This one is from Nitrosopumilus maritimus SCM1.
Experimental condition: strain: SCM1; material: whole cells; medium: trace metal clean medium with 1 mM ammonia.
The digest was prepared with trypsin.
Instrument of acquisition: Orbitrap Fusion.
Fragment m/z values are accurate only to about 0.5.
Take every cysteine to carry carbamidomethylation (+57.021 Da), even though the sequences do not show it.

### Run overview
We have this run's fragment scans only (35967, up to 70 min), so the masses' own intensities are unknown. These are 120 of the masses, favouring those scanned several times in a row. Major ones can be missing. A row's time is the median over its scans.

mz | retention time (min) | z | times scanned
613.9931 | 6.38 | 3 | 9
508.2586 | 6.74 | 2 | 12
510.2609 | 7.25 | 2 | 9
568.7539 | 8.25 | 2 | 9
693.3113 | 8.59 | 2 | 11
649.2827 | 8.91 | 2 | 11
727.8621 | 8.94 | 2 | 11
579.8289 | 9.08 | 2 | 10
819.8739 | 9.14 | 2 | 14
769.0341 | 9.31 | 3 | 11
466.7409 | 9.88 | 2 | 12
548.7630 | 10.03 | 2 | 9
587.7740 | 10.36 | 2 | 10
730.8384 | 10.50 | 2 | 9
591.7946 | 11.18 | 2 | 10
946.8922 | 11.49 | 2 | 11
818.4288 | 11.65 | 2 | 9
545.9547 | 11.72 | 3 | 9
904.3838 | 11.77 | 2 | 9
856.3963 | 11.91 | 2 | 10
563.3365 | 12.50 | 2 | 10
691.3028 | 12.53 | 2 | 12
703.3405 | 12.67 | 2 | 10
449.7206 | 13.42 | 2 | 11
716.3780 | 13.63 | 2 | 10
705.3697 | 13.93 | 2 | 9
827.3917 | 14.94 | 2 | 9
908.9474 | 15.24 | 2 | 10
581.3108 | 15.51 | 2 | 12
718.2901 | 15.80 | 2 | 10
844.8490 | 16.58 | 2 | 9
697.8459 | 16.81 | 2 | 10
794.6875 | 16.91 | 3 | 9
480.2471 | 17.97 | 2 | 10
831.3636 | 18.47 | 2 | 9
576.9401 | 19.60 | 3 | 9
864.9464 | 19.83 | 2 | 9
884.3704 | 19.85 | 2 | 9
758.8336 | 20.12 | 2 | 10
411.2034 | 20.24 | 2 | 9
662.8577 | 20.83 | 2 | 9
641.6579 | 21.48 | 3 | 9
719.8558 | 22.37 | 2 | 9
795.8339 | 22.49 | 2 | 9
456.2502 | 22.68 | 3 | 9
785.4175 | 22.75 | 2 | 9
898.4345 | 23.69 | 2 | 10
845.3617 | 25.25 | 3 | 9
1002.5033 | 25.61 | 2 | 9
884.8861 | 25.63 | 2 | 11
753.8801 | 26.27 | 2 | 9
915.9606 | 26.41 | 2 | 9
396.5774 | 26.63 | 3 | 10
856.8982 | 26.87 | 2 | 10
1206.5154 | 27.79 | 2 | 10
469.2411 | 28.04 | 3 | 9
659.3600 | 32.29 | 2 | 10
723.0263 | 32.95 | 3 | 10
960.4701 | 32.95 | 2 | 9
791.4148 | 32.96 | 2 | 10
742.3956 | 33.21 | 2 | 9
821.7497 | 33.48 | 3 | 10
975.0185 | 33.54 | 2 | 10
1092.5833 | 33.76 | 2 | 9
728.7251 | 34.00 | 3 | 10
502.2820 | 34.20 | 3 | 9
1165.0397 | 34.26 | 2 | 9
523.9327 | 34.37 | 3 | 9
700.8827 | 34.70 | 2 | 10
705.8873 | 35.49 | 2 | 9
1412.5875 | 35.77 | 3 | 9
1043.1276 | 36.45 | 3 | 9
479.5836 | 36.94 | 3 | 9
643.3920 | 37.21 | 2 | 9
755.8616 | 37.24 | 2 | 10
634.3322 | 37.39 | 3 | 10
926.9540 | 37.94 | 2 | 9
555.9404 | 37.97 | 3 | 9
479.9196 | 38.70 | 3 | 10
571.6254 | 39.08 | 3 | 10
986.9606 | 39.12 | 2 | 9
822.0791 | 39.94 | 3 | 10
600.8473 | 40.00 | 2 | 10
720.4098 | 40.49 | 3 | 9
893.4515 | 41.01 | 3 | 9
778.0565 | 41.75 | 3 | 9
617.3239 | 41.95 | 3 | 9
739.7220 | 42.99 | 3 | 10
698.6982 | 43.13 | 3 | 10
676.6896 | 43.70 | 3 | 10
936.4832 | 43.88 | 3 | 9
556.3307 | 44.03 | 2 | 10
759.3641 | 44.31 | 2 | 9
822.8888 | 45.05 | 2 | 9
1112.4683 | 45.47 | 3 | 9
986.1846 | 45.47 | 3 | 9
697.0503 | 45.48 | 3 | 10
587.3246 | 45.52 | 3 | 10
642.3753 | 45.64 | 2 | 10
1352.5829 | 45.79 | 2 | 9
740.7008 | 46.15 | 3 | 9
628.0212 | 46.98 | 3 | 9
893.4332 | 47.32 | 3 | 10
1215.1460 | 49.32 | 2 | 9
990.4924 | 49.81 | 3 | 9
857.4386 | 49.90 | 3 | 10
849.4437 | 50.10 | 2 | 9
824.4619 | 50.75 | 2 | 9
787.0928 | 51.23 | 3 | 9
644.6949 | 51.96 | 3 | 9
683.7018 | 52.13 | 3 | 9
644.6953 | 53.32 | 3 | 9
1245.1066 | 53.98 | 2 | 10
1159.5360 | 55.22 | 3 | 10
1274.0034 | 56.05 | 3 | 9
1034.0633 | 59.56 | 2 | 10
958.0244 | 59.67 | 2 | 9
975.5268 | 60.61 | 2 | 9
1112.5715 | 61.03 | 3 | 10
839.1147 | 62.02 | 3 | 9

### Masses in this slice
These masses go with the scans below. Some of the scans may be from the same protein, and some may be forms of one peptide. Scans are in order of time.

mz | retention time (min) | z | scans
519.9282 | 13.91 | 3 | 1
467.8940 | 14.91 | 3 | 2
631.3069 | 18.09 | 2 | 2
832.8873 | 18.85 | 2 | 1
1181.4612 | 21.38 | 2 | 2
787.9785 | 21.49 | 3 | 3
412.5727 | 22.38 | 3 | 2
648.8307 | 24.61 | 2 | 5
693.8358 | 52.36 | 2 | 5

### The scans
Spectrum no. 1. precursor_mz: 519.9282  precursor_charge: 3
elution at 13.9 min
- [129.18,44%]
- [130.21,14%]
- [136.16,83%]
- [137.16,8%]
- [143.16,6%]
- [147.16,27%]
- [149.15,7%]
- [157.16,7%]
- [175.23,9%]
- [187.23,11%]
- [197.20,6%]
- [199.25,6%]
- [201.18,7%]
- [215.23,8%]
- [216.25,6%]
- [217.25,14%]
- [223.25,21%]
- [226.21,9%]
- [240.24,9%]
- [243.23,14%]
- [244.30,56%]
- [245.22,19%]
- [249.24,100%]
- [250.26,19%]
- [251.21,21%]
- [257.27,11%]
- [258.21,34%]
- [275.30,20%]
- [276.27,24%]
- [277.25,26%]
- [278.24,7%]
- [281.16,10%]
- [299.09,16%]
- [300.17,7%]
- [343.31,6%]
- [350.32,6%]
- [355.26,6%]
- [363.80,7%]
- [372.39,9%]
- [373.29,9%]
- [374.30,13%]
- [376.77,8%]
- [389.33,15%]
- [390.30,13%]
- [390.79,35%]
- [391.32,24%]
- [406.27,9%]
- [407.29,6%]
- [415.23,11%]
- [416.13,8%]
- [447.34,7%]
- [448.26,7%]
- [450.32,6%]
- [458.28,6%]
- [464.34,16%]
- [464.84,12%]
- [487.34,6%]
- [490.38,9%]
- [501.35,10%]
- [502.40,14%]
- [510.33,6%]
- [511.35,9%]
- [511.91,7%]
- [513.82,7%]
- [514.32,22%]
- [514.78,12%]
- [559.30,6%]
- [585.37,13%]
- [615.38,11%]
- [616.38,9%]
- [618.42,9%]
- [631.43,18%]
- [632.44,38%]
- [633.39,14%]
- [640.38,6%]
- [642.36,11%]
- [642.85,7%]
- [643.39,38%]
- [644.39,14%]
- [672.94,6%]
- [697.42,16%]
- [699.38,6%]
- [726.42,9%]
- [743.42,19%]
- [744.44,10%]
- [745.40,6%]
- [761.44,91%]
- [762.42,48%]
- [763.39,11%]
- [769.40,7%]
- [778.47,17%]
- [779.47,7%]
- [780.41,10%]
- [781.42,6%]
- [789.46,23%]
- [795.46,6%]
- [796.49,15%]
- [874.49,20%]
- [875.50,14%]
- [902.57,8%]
Best match: REEVEHFIENQK, very strong, 99%
Peak assignments: 147.16 -> y1 | 275.30 -> y2 | 389.33 -> y3 | 631.43 -> y5 | 778.47 -> y6 | 458.28 -> y7^2 | 415.23 -> b3 | 514.32 -> b4 | 643.39 -> b5 | 780.41 -> b6 | 390.79 -> b6^2 | 464.34 -> b7^2 | 585.37 -> b9^2 | 642.36 -> b10^2 | 257.27 -> y2-H2O | 258.21 -> a2 | 615.38 -> a5 | 129.18 -> a1 or y1-H2O | 644.39 -> b5 iso1 | 779.47 -> y6 iso1 | 781.42 -> b6 iso1

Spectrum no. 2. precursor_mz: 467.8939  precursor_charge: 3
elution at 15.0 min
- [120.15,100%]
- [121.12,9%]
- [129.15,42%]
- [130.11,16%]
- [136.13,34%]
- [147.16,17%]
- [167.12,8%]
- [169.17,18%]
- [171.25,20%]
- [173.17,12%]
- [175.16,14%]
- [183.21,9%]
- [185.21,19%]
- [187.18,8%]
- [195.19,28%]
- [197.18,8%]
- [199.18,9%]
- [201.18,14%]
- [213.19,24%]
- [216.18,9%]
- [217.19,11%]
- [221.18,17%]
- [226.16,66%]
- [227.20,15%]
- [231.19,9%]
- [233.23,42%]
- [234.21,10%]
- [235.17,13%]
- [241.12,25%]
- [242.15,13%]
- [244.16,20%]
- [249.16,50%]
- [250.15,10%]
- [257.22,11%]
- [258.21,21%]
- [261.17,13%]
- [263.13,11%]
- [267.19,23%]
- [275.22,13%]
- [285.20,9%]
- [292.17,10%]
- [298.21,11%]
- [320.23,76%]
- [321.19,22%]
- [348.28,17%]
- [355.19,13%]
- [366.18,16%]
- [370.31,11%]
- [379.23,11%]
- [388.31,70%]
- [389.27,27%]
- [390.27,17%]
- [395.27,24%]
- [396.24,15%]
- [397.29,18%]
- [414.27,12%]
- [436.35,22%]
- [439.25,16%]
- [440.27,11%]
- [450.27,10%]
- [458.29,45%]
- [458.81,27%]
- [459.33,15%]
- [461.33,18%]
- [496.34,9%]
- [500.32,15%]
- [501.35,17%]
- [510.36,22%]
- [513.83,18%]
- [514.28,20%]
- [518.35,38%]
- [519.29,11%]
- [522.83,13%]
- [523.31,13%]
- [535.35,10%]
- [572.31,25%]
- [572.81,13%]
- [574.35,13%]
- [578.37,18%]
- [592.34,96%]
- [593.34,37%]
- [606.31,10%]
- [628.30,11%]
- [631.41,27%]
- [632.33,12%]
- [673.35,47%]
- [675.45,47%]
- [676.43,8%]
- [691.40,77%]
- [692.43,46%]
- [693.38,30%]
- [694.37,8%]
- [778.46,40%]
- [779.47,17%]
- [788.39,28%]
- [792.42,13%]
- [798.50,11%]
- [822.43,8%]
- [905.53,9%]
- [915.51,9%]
Against scan 1, the neutral mass is about 156.10 Da lighter. Recurring here: scan 1's y1, y2, y5, y6 and y7^2.
Best match: EEVEHFIENQK, very strong, 99%
Peak assignments: 147.16 -> y1 | 275.22 -> y2 | 518.35 -> y4 | 631.41 -> y5 | 778.46 -> y6 | 915.51 -> y7 | 458.29 -> y7^2 | 522.83 -> y8^2 | 572.31 -> y9^2 | 129.15 -> y1-H2O | 241.12 -> b2-H2O | 231.19 -> a2 | 120.15 -> imm. F | 519.29 -> y4 iso1 | 632.33 -> y5 iso1 | 779.47 -> y6 iso1

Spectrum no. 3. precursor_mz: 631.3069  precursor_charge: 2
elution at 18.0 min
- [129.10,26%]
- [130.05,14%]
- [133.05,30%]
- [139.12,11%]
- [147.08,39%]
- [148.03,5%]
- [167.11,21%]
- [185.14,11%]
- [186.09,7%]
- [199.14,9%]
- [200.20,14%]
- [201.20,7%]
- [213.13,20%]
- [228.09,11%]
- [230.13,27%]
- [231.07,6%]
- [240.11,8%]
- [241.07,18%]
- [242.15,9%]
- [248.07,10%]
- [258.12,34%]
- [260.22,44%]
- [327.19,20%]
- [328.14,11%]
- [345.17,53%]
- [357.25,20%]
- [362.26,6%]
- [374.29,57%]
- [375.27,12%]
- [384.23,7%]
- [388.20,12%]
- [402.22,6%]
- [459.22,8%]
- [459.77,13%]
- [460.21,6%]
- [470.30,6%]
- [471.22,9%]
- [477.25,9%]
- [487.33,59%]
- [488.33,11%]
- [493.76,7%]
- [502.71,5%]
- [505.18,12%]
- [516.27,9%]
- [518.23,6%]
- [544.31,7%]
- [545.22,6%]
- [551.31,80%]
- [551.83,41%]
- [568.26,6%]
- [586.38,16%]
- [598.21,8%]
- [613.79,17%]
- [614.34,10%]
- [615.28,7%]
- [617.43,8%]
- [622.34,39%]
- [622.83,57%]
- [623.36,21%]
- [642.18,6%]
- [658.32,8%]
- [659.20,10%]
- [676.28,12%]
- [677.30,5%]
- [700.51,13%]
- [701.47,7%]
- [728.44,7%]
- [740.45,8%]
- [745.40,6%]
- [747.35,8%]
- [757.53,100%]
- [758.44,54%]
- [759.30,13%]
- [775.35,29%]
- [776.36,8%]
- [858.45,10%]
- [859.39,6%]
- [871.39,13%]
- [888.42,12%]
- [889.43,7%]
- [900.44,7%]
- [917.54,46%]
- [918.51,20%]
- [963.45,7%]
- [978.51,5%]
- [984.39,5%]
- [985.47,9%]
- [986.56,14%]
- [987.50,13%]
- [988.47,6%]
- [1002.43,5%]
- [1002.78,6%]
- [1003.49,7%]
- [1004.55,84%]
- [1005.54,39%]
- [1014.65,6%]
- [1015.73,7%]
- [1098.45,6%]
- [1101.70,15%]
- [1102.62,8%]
Best match: CPSCGNVLNLK, very strong, 99%
Peak assignments: 147.08 -> y1 | 260.22 -> y2 | 374.29 -> y3 | 487.33 -> y4 | 586.38 -> y5 | 700.51 -> y6 | 757.53 -> y7 | 917.54 -> y8 | 1004.55 -> y9 | 1101.70 -> y10 | 551.31 -> y10^2 | 258.12 -> b2 | 345.17 -> b3 | 505.18 -> b4 | 676.28 -> b6 | 775.35 -> b7 | 888.42 -> b8 | 1002.43 -> b9 | 129.10 -> y1-H2O | 357.25 -> y3-NH3 | 470.30 -> y4-NH3 | 740.45 -> y7-NH3 | 900.44 -> y8-NH3 | 986.56 -> y9-H2O | 240.11 -> b2-H2O | 327.19 -> b3-H2O | 544.31 -> b5-H2O | 658.32 -> b6-H2O | 659.20 -> b6-NH3 | 871.39 -> b8-NH3 | 984.39 -> b9-H2O | 985.47 -> b9-NH3 | 1098.45 -> b10-NH3 | 133.05 -> a1 | 230.13 -> a2 | 477.25 -> a4 | 747.35 -> a7 | 622.34 -> parent-H2O^2 | 375.27 -> y3 iso1 | 488.33 -> y4 iso1 | 677.30 -> b6 iso1 | 701.47 -> y6 iso1 | 758.44 -> y7 iso1 | 776.36 -> b7 iso1 | 889.43 -> b8 iso1 | 918.51 -> y8 iso1 | 1005.54 -> y9 iso1 | 1102.62 -> y10 iso1

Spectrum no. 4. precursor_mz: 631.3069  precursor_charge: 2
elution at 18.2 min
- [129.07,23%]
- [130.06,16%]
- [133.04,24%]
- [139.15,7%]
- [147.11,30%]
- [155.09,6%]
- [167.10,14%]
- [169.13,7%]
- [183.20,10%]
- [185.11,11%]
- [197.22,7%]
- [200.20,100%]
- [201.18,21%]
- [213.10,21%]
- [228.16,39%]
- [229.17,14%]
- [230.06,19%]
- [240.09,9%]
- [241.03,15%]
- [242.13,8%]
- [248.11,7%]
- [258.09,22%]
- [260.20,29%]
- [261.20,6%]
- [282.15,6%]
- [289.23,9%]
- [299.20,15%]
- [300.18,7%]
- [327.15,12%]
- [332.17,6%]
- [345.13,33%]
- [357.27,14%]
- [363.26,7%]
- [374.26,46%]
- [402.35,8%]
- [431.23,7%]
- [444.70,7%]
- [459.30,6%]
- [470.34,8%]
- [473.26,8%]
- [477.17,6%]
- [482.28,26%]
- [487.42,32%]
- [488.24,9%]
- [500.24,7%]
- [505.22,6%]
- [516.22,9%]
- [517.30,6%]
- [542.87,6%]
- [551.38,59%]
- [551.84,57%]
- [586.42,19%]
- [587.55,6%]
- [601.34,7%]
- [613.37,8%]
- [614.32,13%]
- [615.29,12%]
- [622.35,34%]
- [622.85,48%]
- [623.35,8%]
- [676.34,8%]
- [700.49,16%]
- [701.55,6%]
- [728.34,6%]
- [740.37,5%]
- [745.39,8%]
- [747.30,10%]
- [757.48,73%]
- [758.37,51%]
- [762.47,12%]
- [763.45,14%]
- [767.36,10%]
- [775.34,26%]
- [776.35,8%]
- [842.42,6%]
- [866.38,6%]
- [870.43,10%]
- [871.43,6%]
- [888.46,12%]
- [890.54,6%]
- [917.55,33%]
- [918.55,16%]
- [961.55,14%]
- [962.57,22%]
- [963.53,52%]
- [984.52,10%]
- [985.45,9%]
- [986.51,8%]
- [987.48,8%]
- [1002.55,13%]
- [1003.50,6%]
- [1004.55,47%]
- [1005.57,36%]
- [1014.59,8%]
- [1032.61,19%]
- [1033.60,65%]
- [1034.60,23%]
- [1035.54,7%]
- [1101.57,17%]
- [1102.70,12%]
The same precursor as scan 3 and at about the same time. The peaks in common include that scan's y4, y5, y6, y7, y8, y9, y10 and y10^2.
Best match: CPSCGNVLNLK, very strong, 99%
Peak assignments: 147.11 -> y1 | 260.20 -> y2 | 374.26 -> y3 | 487.42 -> y4 | 586.42 -> y5 | 700.49 -> y6 | 757.48 -> y7 | 917.55 -> y8 | 459.30 -> y8^2 | 1004.55 -> y9 | 1101.57 -> y10 | 551.38 -> y10^2 | 258.09 -> b2 | 345.13 -> b3 | 505.22 -> b4 | 676.34 -> b6 | 775.34 -> b7 | 888.46 -> b8 | 1002.55 -> b9 | 129.07 -> y1-H2O | 357.27 -> y3-NH3 | 470.34 -> y4-NH3 | 740.37 -> y7-NH3 | 240.09 -> b2-H2O | 327.15 -> b3-H2O | 870.43 -> b8-H2O | 984.52 -> b9-H2O | 133.04 -> a1 | 230.06 -> a2 | 477.17 -> a4 | 747.30 -> a7 | 622.35 -> parent-H2O^2 | 488.24 -> y4 iso1 | 587.55 -> y5 iso1 | 701.55 -> y6 iso1 | 776.35 -> b7 iso1 | 918.55 -> y8 iso1 | 1003.50 -> b9 iso1 | 1005.57 -> y9 iso1 | 1102.70 -> y10 iso1

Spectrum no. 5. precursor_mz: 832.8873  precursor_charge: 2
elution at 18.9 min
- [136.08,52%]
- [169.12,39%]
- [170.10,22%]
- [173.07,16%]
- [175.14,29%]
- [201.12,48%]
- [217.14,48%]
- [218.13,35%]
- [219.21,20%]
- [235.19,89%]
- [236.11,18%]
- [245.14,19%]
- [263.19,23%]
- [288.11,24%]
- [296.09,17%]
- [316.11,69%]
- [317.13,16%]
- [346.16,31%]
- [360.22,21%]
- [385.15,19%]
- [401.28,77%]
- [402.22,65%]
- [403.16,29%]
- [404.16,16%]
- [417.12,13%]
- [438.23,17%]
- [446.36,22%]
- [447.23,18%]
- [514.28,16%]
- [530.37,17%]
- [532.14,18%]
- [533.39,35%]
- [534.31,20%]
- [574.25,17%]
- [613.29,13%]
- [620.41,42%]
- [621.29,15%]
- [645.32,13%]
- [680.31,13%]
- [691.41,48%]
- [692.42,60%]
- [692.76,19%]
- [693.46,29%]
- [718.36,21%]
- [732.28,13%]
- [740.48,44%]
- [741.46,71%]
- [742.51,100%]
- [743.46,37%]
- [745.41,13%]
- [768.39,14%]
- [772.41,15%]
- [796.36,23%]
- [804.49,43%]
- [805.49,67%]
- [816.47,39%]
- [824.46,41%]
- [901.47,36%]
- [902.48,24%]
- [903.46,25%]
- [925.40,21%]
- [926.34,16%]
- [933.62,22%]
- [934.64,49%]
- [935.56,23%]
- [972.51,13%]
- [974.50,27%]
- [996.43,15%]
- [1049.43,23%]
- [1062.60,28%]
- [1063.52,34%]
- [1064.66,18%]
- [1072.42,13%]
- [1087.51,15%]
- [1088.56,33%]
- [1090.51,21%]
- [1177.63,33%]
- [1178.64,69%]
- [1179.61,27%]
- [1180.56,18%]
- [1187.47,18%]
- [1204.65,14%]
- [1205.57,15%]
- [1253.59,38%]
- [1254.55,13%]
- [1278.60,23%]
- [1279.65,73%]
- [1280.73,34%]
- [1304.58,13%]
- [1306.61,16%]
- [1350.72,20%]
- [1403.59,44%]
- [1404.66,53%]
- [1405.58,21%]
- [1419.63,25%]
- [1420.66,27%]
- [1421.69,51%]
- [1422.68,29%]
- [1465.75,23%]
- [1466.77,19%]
Best match: AEDATDEEIASSTGLR, very strong, 99%
Peak assignments: 175.14 -> y1 | 446.36 -> y4 | 533.39 -> y5 | 620.41 -> y6 | 691.41 -> y7 | 804.49 -> y8 | 933.62 -> y9 | 1062.60 -> y10 | 1177.63 -> y11 | 1278.60 -> y12 | 201.12 -> b2 | 316.11 -> b3 | 732.28 -> b7 | 974.50 -> b9 | 173.07 -> a2 | 288.11 -> a3 | 621.29 -> y6 iso1

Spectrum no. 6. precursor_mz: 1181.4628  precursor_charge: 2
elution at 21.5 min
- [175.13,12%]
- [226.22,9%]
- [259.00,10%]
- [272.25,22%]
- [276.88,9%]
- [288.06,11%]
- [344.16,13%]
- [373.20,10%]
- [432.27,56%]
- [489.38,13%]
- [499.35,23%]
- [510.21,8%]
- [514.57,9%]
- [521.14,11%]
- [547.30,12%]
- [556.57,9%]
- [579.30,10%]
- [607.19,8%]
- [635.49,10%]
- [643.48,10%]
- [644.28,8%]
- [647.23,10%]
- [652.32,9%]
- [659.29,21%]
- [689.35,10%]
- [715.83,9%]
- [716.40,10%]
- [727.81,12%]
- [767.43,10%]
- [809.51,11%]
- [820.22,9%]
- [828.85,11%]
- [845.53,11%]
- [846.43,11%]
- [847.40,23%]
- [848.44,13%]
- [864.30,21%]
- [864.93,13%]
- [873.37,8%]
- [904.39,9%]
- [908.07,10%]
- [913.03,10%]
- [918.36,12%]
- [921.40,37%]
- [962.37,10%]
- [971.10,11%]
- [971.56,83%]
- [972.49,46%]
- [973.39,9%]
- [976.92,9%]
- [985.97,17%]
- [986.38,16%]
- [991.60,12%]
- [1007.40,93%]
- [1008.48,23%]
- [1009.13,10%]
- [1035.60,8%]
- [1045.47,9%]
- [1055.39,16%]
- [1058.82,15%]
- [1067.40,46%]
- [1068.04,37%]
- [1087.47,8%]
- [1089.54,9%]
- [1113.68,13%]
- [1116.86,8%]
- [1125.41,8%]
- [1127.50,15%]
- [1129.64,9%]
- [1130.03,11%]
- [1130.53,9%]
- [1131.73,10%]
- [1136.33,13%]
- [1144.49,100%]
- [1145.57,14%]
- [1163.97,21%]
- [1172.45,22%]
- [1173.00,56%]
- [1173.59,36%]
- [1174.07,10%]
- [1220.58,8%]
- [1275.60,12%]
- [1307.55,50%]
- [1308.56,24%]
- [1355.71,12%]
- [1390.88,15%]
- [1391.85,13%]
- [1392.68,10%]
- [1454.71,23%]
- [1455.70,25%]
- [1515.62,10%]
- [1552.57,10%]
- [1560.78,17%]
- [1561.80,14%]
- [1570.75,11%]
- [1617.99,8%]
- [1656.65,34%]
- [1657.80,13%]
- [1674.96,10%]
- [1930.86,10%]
Best match: LDYENASDFYHCGNEDCPR, very strong, 99%
Peak assignments: 175.13 -> y1 | 272.25 -> y2 | 432.27 -> y3 | 547.30 -> y4 | 847.40 -> y7 | 1007.40 -> y8 | 1144.49 -> y9 | 1307.55 -> y10 | 1454.71 -> y11 | 727.81 -> y11^2 | 1656.65 -> y13 | 828.85 -> y13^2 | 921.40 -> y15^2 | 985.97 -> y16^2 | 1067.40 -> y17^2 | 521.14 -> b4 | 1055.39 -> b9 | 1355.71 -> b11 | 1515.62 -> b12 | 1930.86 -> b16 | 659.29 -> y5-NH3 | 1127.50 -> y9-NH3 | 689.35 -> b6-NH3 | 1172.45 -> parent-H2O^2 | 848.44 -> y7 iso1 | 1008.48 -> y8 iso1 | 1145.57 -> y9 iso1 | 1308.56 -> y10 iso1 | 1455.70 -> y11 iso1 | 1657.80 -> y13 iso1

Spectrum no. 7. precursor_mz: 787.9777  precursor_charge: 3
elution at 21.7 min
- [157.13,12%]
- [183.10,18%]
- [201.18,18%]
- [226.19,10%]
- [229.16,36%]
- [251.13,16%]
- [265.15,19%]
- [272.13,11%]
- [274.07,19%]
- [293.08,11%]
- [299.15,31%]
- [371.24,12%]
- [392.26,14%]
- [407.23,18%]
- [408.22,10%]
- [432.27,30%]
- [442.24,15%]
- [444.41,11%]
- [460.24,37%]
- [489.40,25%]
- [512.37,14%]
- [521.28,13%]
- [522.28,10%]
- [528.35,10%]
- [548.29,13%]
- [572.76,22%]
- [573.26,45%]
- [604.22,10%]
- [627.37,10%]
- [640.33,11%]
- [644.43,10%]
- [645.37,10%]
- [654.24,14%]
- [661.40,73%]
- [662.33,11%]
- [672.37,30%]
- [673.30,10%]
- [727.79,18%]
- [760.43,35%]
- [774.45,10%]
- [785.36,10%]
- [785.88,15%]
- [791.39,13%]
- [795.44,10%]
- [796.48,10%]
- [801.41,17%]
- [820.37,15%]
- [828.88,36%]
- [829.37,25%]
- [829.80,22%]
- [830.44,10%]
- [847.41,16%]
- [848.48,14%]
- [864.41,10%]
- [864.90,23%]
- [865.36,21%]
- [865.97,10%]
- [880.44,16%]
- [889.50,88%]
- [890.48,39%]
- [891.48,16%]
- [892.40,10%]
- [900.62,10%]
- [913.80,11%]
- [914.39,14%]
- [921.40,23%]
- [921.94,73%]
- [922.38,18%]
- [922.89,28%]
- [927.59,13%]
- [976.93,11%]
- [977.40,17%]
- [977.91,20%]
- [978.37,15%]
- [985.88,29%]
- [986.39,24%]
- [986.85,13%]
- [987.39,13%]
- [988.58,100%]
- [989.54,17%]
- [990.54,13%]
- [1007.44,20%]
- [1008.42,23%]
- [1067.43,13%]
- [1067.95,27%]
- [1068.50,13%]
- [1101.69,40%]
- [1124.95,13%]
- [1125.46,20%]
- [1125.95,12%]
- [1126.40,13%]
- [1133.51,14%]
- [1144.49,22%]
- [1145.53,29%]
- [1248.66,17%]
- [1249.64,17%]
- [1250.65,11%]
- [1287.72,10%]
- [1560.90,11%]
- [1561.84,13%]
Same neutral mass as scan 6, at another charge and at about the same time. Shared peaks include that scan's y7, y8, y9, y11^2, y13^2, y15^2, y16^2 and y17^2.
Best match: LDYENASDFYHCGNEDCPR, strong, 95%
Peak assignments: 272.13 -> y2 | 432.27 -> y3 | 847.41 -> y7 | 1007.44 -> y8 | 1144.49 -> y9 | 572.76 -> y9^2 | 654.24 -> y10^2 | 727.79 -> y11^2 | 785.36 -> y12^2 | 828.88 -> y13^2 | 864.41 -> y14^2 | 921.40 -> y15^2 | 985.88 -> y16^2 | 1067.43 -> y17^2 | 1124.95 -> y18^2 | 229.16 -> b2 | 392.26 -> b3 | 521.28 -> b4 | 528.35 -> b9^2 | 157.13 -> y1-H2O | 201.18 -> a2

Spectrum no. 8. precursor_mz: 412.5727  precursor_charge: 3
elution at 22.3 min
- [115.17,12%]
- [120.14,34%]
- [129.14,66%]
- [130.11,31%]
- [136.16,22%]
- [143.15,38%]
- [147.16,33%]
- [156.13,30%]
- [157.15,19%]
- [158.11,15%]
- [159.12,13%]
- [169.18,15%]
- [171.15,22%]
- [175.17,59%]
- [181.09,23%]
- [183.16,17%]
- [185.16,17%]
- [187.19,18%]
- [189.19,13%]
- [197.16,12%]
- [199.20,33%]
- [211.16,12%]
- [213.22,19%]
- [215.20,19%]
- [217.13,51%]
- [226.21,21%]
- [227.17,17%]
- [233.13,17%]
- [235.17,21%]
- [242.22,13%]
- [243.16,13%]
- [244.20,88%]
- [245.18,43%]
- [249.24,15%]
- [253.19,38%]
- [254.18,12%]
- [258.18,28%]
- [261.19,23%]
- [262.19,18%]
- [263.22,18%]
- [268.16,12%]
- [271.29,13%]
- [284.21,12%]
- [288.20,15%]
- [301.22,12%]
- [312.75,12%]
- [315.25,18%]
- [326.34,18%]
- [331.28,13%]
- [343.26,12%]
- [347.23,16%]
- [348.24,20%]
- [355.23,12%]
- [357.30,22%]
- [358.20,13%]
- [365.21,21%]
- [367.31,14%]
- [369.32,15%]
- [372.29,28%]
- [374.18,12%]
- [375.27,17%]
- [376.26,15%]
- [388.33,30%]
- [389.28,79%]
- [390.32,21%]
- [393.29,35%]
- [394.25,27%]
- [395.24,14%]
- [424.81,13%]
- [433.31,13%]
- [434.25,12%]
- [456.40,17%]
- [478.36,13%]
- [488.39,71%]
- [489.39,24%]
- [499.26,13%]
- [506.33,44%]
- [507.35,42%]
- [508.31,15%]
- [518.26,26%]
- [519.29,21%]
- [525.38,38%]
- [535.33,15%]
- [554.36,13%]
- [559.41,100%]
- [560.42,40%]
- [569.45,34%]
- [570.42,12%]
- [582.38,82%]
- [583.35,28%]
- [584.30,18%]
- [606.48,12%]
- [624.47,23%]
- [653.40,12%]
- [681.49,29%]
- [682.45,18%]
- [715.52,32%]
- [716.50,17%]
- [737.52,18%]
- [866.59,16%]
Best match: AYQKKIDEIK, very weak, 25% / LNHFVHLLSR, very weak, 25% / other, weak, 50%
The fragments do not clearly separate these candidates.
Peak assignments, taking the likeliest candidate: 147.16 -> y1 | 389.28 -> y3 | 235.17 -> b2 | 129.14 -> y1-H2O | 217.13 -> b2-H2O | 136.16 -> imm. Y | 390.32 -> y3 iso1

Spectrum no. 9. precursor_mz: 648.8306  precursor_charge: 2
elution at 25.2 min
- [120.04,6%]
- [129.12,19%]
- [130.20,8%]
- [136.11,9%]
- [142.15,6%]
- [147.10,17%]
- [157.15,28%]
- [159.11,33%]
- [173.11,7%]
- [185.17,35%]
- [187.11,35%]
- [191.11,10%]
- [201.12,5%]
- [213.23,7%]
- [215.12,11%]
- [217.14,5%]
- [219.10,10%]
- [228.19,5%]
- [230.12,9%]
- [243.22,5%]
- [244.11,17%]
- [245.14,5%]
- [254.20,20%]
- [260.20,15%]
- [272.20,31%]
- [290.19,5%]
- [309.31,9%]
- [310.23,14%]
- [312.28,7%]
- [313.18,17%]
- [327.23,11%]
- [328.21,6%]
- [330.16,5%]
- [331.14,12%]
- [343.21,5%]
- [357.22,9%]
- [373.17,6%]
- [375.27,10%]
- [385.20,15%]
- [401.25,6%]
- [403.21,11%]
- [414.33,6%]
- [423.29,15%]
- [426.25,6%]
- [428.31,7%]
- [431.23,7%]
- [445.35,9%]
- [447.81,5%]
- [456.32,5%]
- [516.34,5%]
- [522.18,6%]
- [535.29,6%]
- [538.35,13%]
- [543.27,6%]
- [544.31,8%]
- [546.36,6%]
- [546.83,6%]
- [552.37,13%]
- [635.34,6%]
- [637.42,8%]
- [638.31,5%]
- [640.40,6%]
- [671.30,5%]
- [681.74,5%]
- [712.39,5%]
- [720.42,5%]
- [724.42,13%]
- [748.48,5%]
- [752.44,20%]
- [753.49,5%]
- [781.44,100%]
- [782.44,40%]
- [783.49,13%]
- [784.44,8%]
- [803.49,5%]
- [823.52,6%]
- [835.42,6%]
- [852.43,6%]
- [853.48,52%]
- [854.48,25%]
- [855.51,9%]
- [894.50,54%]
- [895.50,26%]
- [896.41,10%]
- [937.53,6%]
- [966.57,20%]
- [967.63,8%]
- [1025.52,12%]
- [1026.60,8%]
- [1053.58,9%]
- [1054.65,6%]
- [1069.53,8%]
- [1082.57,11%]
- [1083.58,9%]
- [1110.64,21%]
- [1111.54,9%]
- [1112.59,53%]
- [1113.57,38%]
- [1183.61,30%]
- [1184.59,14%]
Best match: IASMIGGDEYLK, very strong, 99%
Peak assignments: 147.10 -> y1 | 260.20 -> y2 | 423.29 -> y3 | 552.37 -> y4 | 724.42 -> y6 | 781.44 -> y7 | 894.50 -> y8 | 447.81 -> y8^2 | 1025.52 -> y9 | 1112.59 -> y10 | 1183.61 -> y11 | 185.17 -> b2 | 272.20 -> b3 | 403.21 -> b4 | 516.34 -> b5 | 129.12 -> y1-H2O | 243.22 -> y2-NH3 | 535.29 -> y4-NH3 | 254.20 -> b3-H2O | 385.20 -> b4-H2O | 157.15 -> a2 | 244.11 -> a3 | 375.27 -> a4 | 136.11 -> imm. Y | 782.44 -> y7 iso1 | 895.50 -> y8 iso1 | 1026.60 -> y9 iso1 | 1113.57 -> y10 iso1 | 1184.59 -> y11 iso1

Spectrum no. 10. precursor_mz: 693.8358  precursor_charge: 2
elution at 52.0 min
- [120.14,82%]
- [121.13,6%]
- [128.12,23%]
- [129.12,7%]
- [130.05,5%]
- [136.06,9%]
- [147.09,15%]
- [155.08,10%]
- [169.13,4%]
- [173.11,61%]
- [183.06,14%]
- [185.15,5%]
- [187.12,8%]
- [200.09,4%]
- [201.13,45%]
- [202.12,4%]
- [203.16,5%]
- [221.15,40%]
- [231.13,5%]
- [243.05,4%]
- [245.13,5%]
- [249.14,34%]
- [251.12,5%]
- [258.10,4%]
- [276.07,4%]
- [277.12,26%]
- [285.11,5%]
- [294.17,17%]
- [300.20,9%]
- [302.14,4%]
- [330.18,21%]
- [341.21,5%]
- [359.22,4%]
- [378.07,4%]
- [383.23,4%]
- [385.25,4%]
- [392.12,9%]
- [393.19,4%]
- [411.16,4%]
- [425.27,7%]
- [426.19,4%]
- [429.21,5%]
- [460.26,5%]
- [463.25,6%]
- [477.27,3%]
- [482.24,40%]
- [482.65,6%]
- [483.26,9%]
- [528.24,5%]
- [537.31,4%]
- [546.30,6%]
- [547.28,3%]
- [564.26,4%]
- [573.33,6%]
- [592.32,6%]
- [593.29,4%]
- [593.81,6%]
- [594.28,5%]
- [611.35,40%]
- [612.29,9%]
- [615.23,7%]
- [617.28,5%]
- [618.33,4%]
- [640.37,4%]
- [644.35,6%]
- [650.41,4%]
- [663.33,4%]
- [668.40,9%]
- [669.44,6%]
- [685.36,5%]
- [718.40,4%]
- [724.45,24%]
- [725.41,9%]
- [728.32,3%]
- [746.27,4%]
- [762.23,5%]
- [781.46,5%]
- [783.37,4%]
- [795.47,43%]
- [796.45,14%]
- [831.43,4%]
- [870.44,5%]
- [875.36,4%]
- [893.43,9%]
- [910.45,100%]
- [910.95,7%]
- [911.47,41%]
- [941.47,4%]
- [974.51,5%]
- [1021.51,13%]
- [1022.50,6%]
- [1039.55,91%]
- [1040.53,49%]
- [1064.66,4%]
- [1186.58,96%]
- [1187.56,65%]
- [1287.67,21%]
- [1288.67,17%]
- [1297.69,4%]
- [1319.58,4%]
Best match: VTFEDALEGMFK, very strong, 99%
Peak assignments: 147.09 -> y1 | 294.17 -> y2 | 425.27 -> y3 | 482.24 -> y4 | 611.35 -> y5 | 724.45 -> y6 | 795.47 -> y7 | 910.45 -> y8 | 1039.55 -> y9 | 1186.58 -> y10 | 593.81 -> y10^2 | 1287.67 -> y11 | 644.35 -> y11^2 | 201.13 -> b2 | 477.27 -> b4 | 592.32 -> b5 | 663.33 -> b6 | 277.12 -> y2-NH3 | 893.43 -> y8-NH3 | 1021.51 -> y9-H2O | 183.06 -> b2-H2O | 330.18 -> b3-H2O | 173.11 -> a2 | 564.26 -> a5 | 120.14 -> imm. F | 612.29 -> y5 iso1 | 725.41 -> y6 iso1 | 796.45 -> y7 iso1 | 1040.53 -> y9 iso1 | 1187.56 -> y10 iso1 | 1288.67 -> y11 iso1

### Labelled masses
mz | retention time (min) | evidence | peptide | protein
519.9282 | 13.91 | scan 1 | REEVEHFIENQK | tfe
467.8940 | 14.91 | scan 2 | EEVEHFIENQK | tfe
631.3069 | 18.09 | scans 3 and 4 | CPSCGNVLNLK | tfe
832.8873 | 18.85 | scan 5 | AEDATDEEIASSTGLR | tfe
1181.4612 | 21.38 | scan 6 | LDYENASDFYHCGNEDCPR | tfe
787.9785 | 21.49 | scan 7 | LDYENASDFYHCGNEDCPR | tfe
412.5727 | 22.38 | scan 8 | AYQKKIDEIK (only a guess) | tfe, if the peptide is right
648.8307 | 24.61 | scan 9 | IASMIGGDEYLK | tfe
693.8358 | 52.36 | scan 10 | VTFEDALEGMFK | tfe

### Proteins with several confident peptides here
- Scans 1, 2, 3, 4, 5, 6, 7, 9 and 10: 7 peptides of Transcription factor E (tfe, A9A625). These scans cover residues 12-23, 31-46, 84-95 and 106-147 of its 171 residues. Scan 8 may belong here too.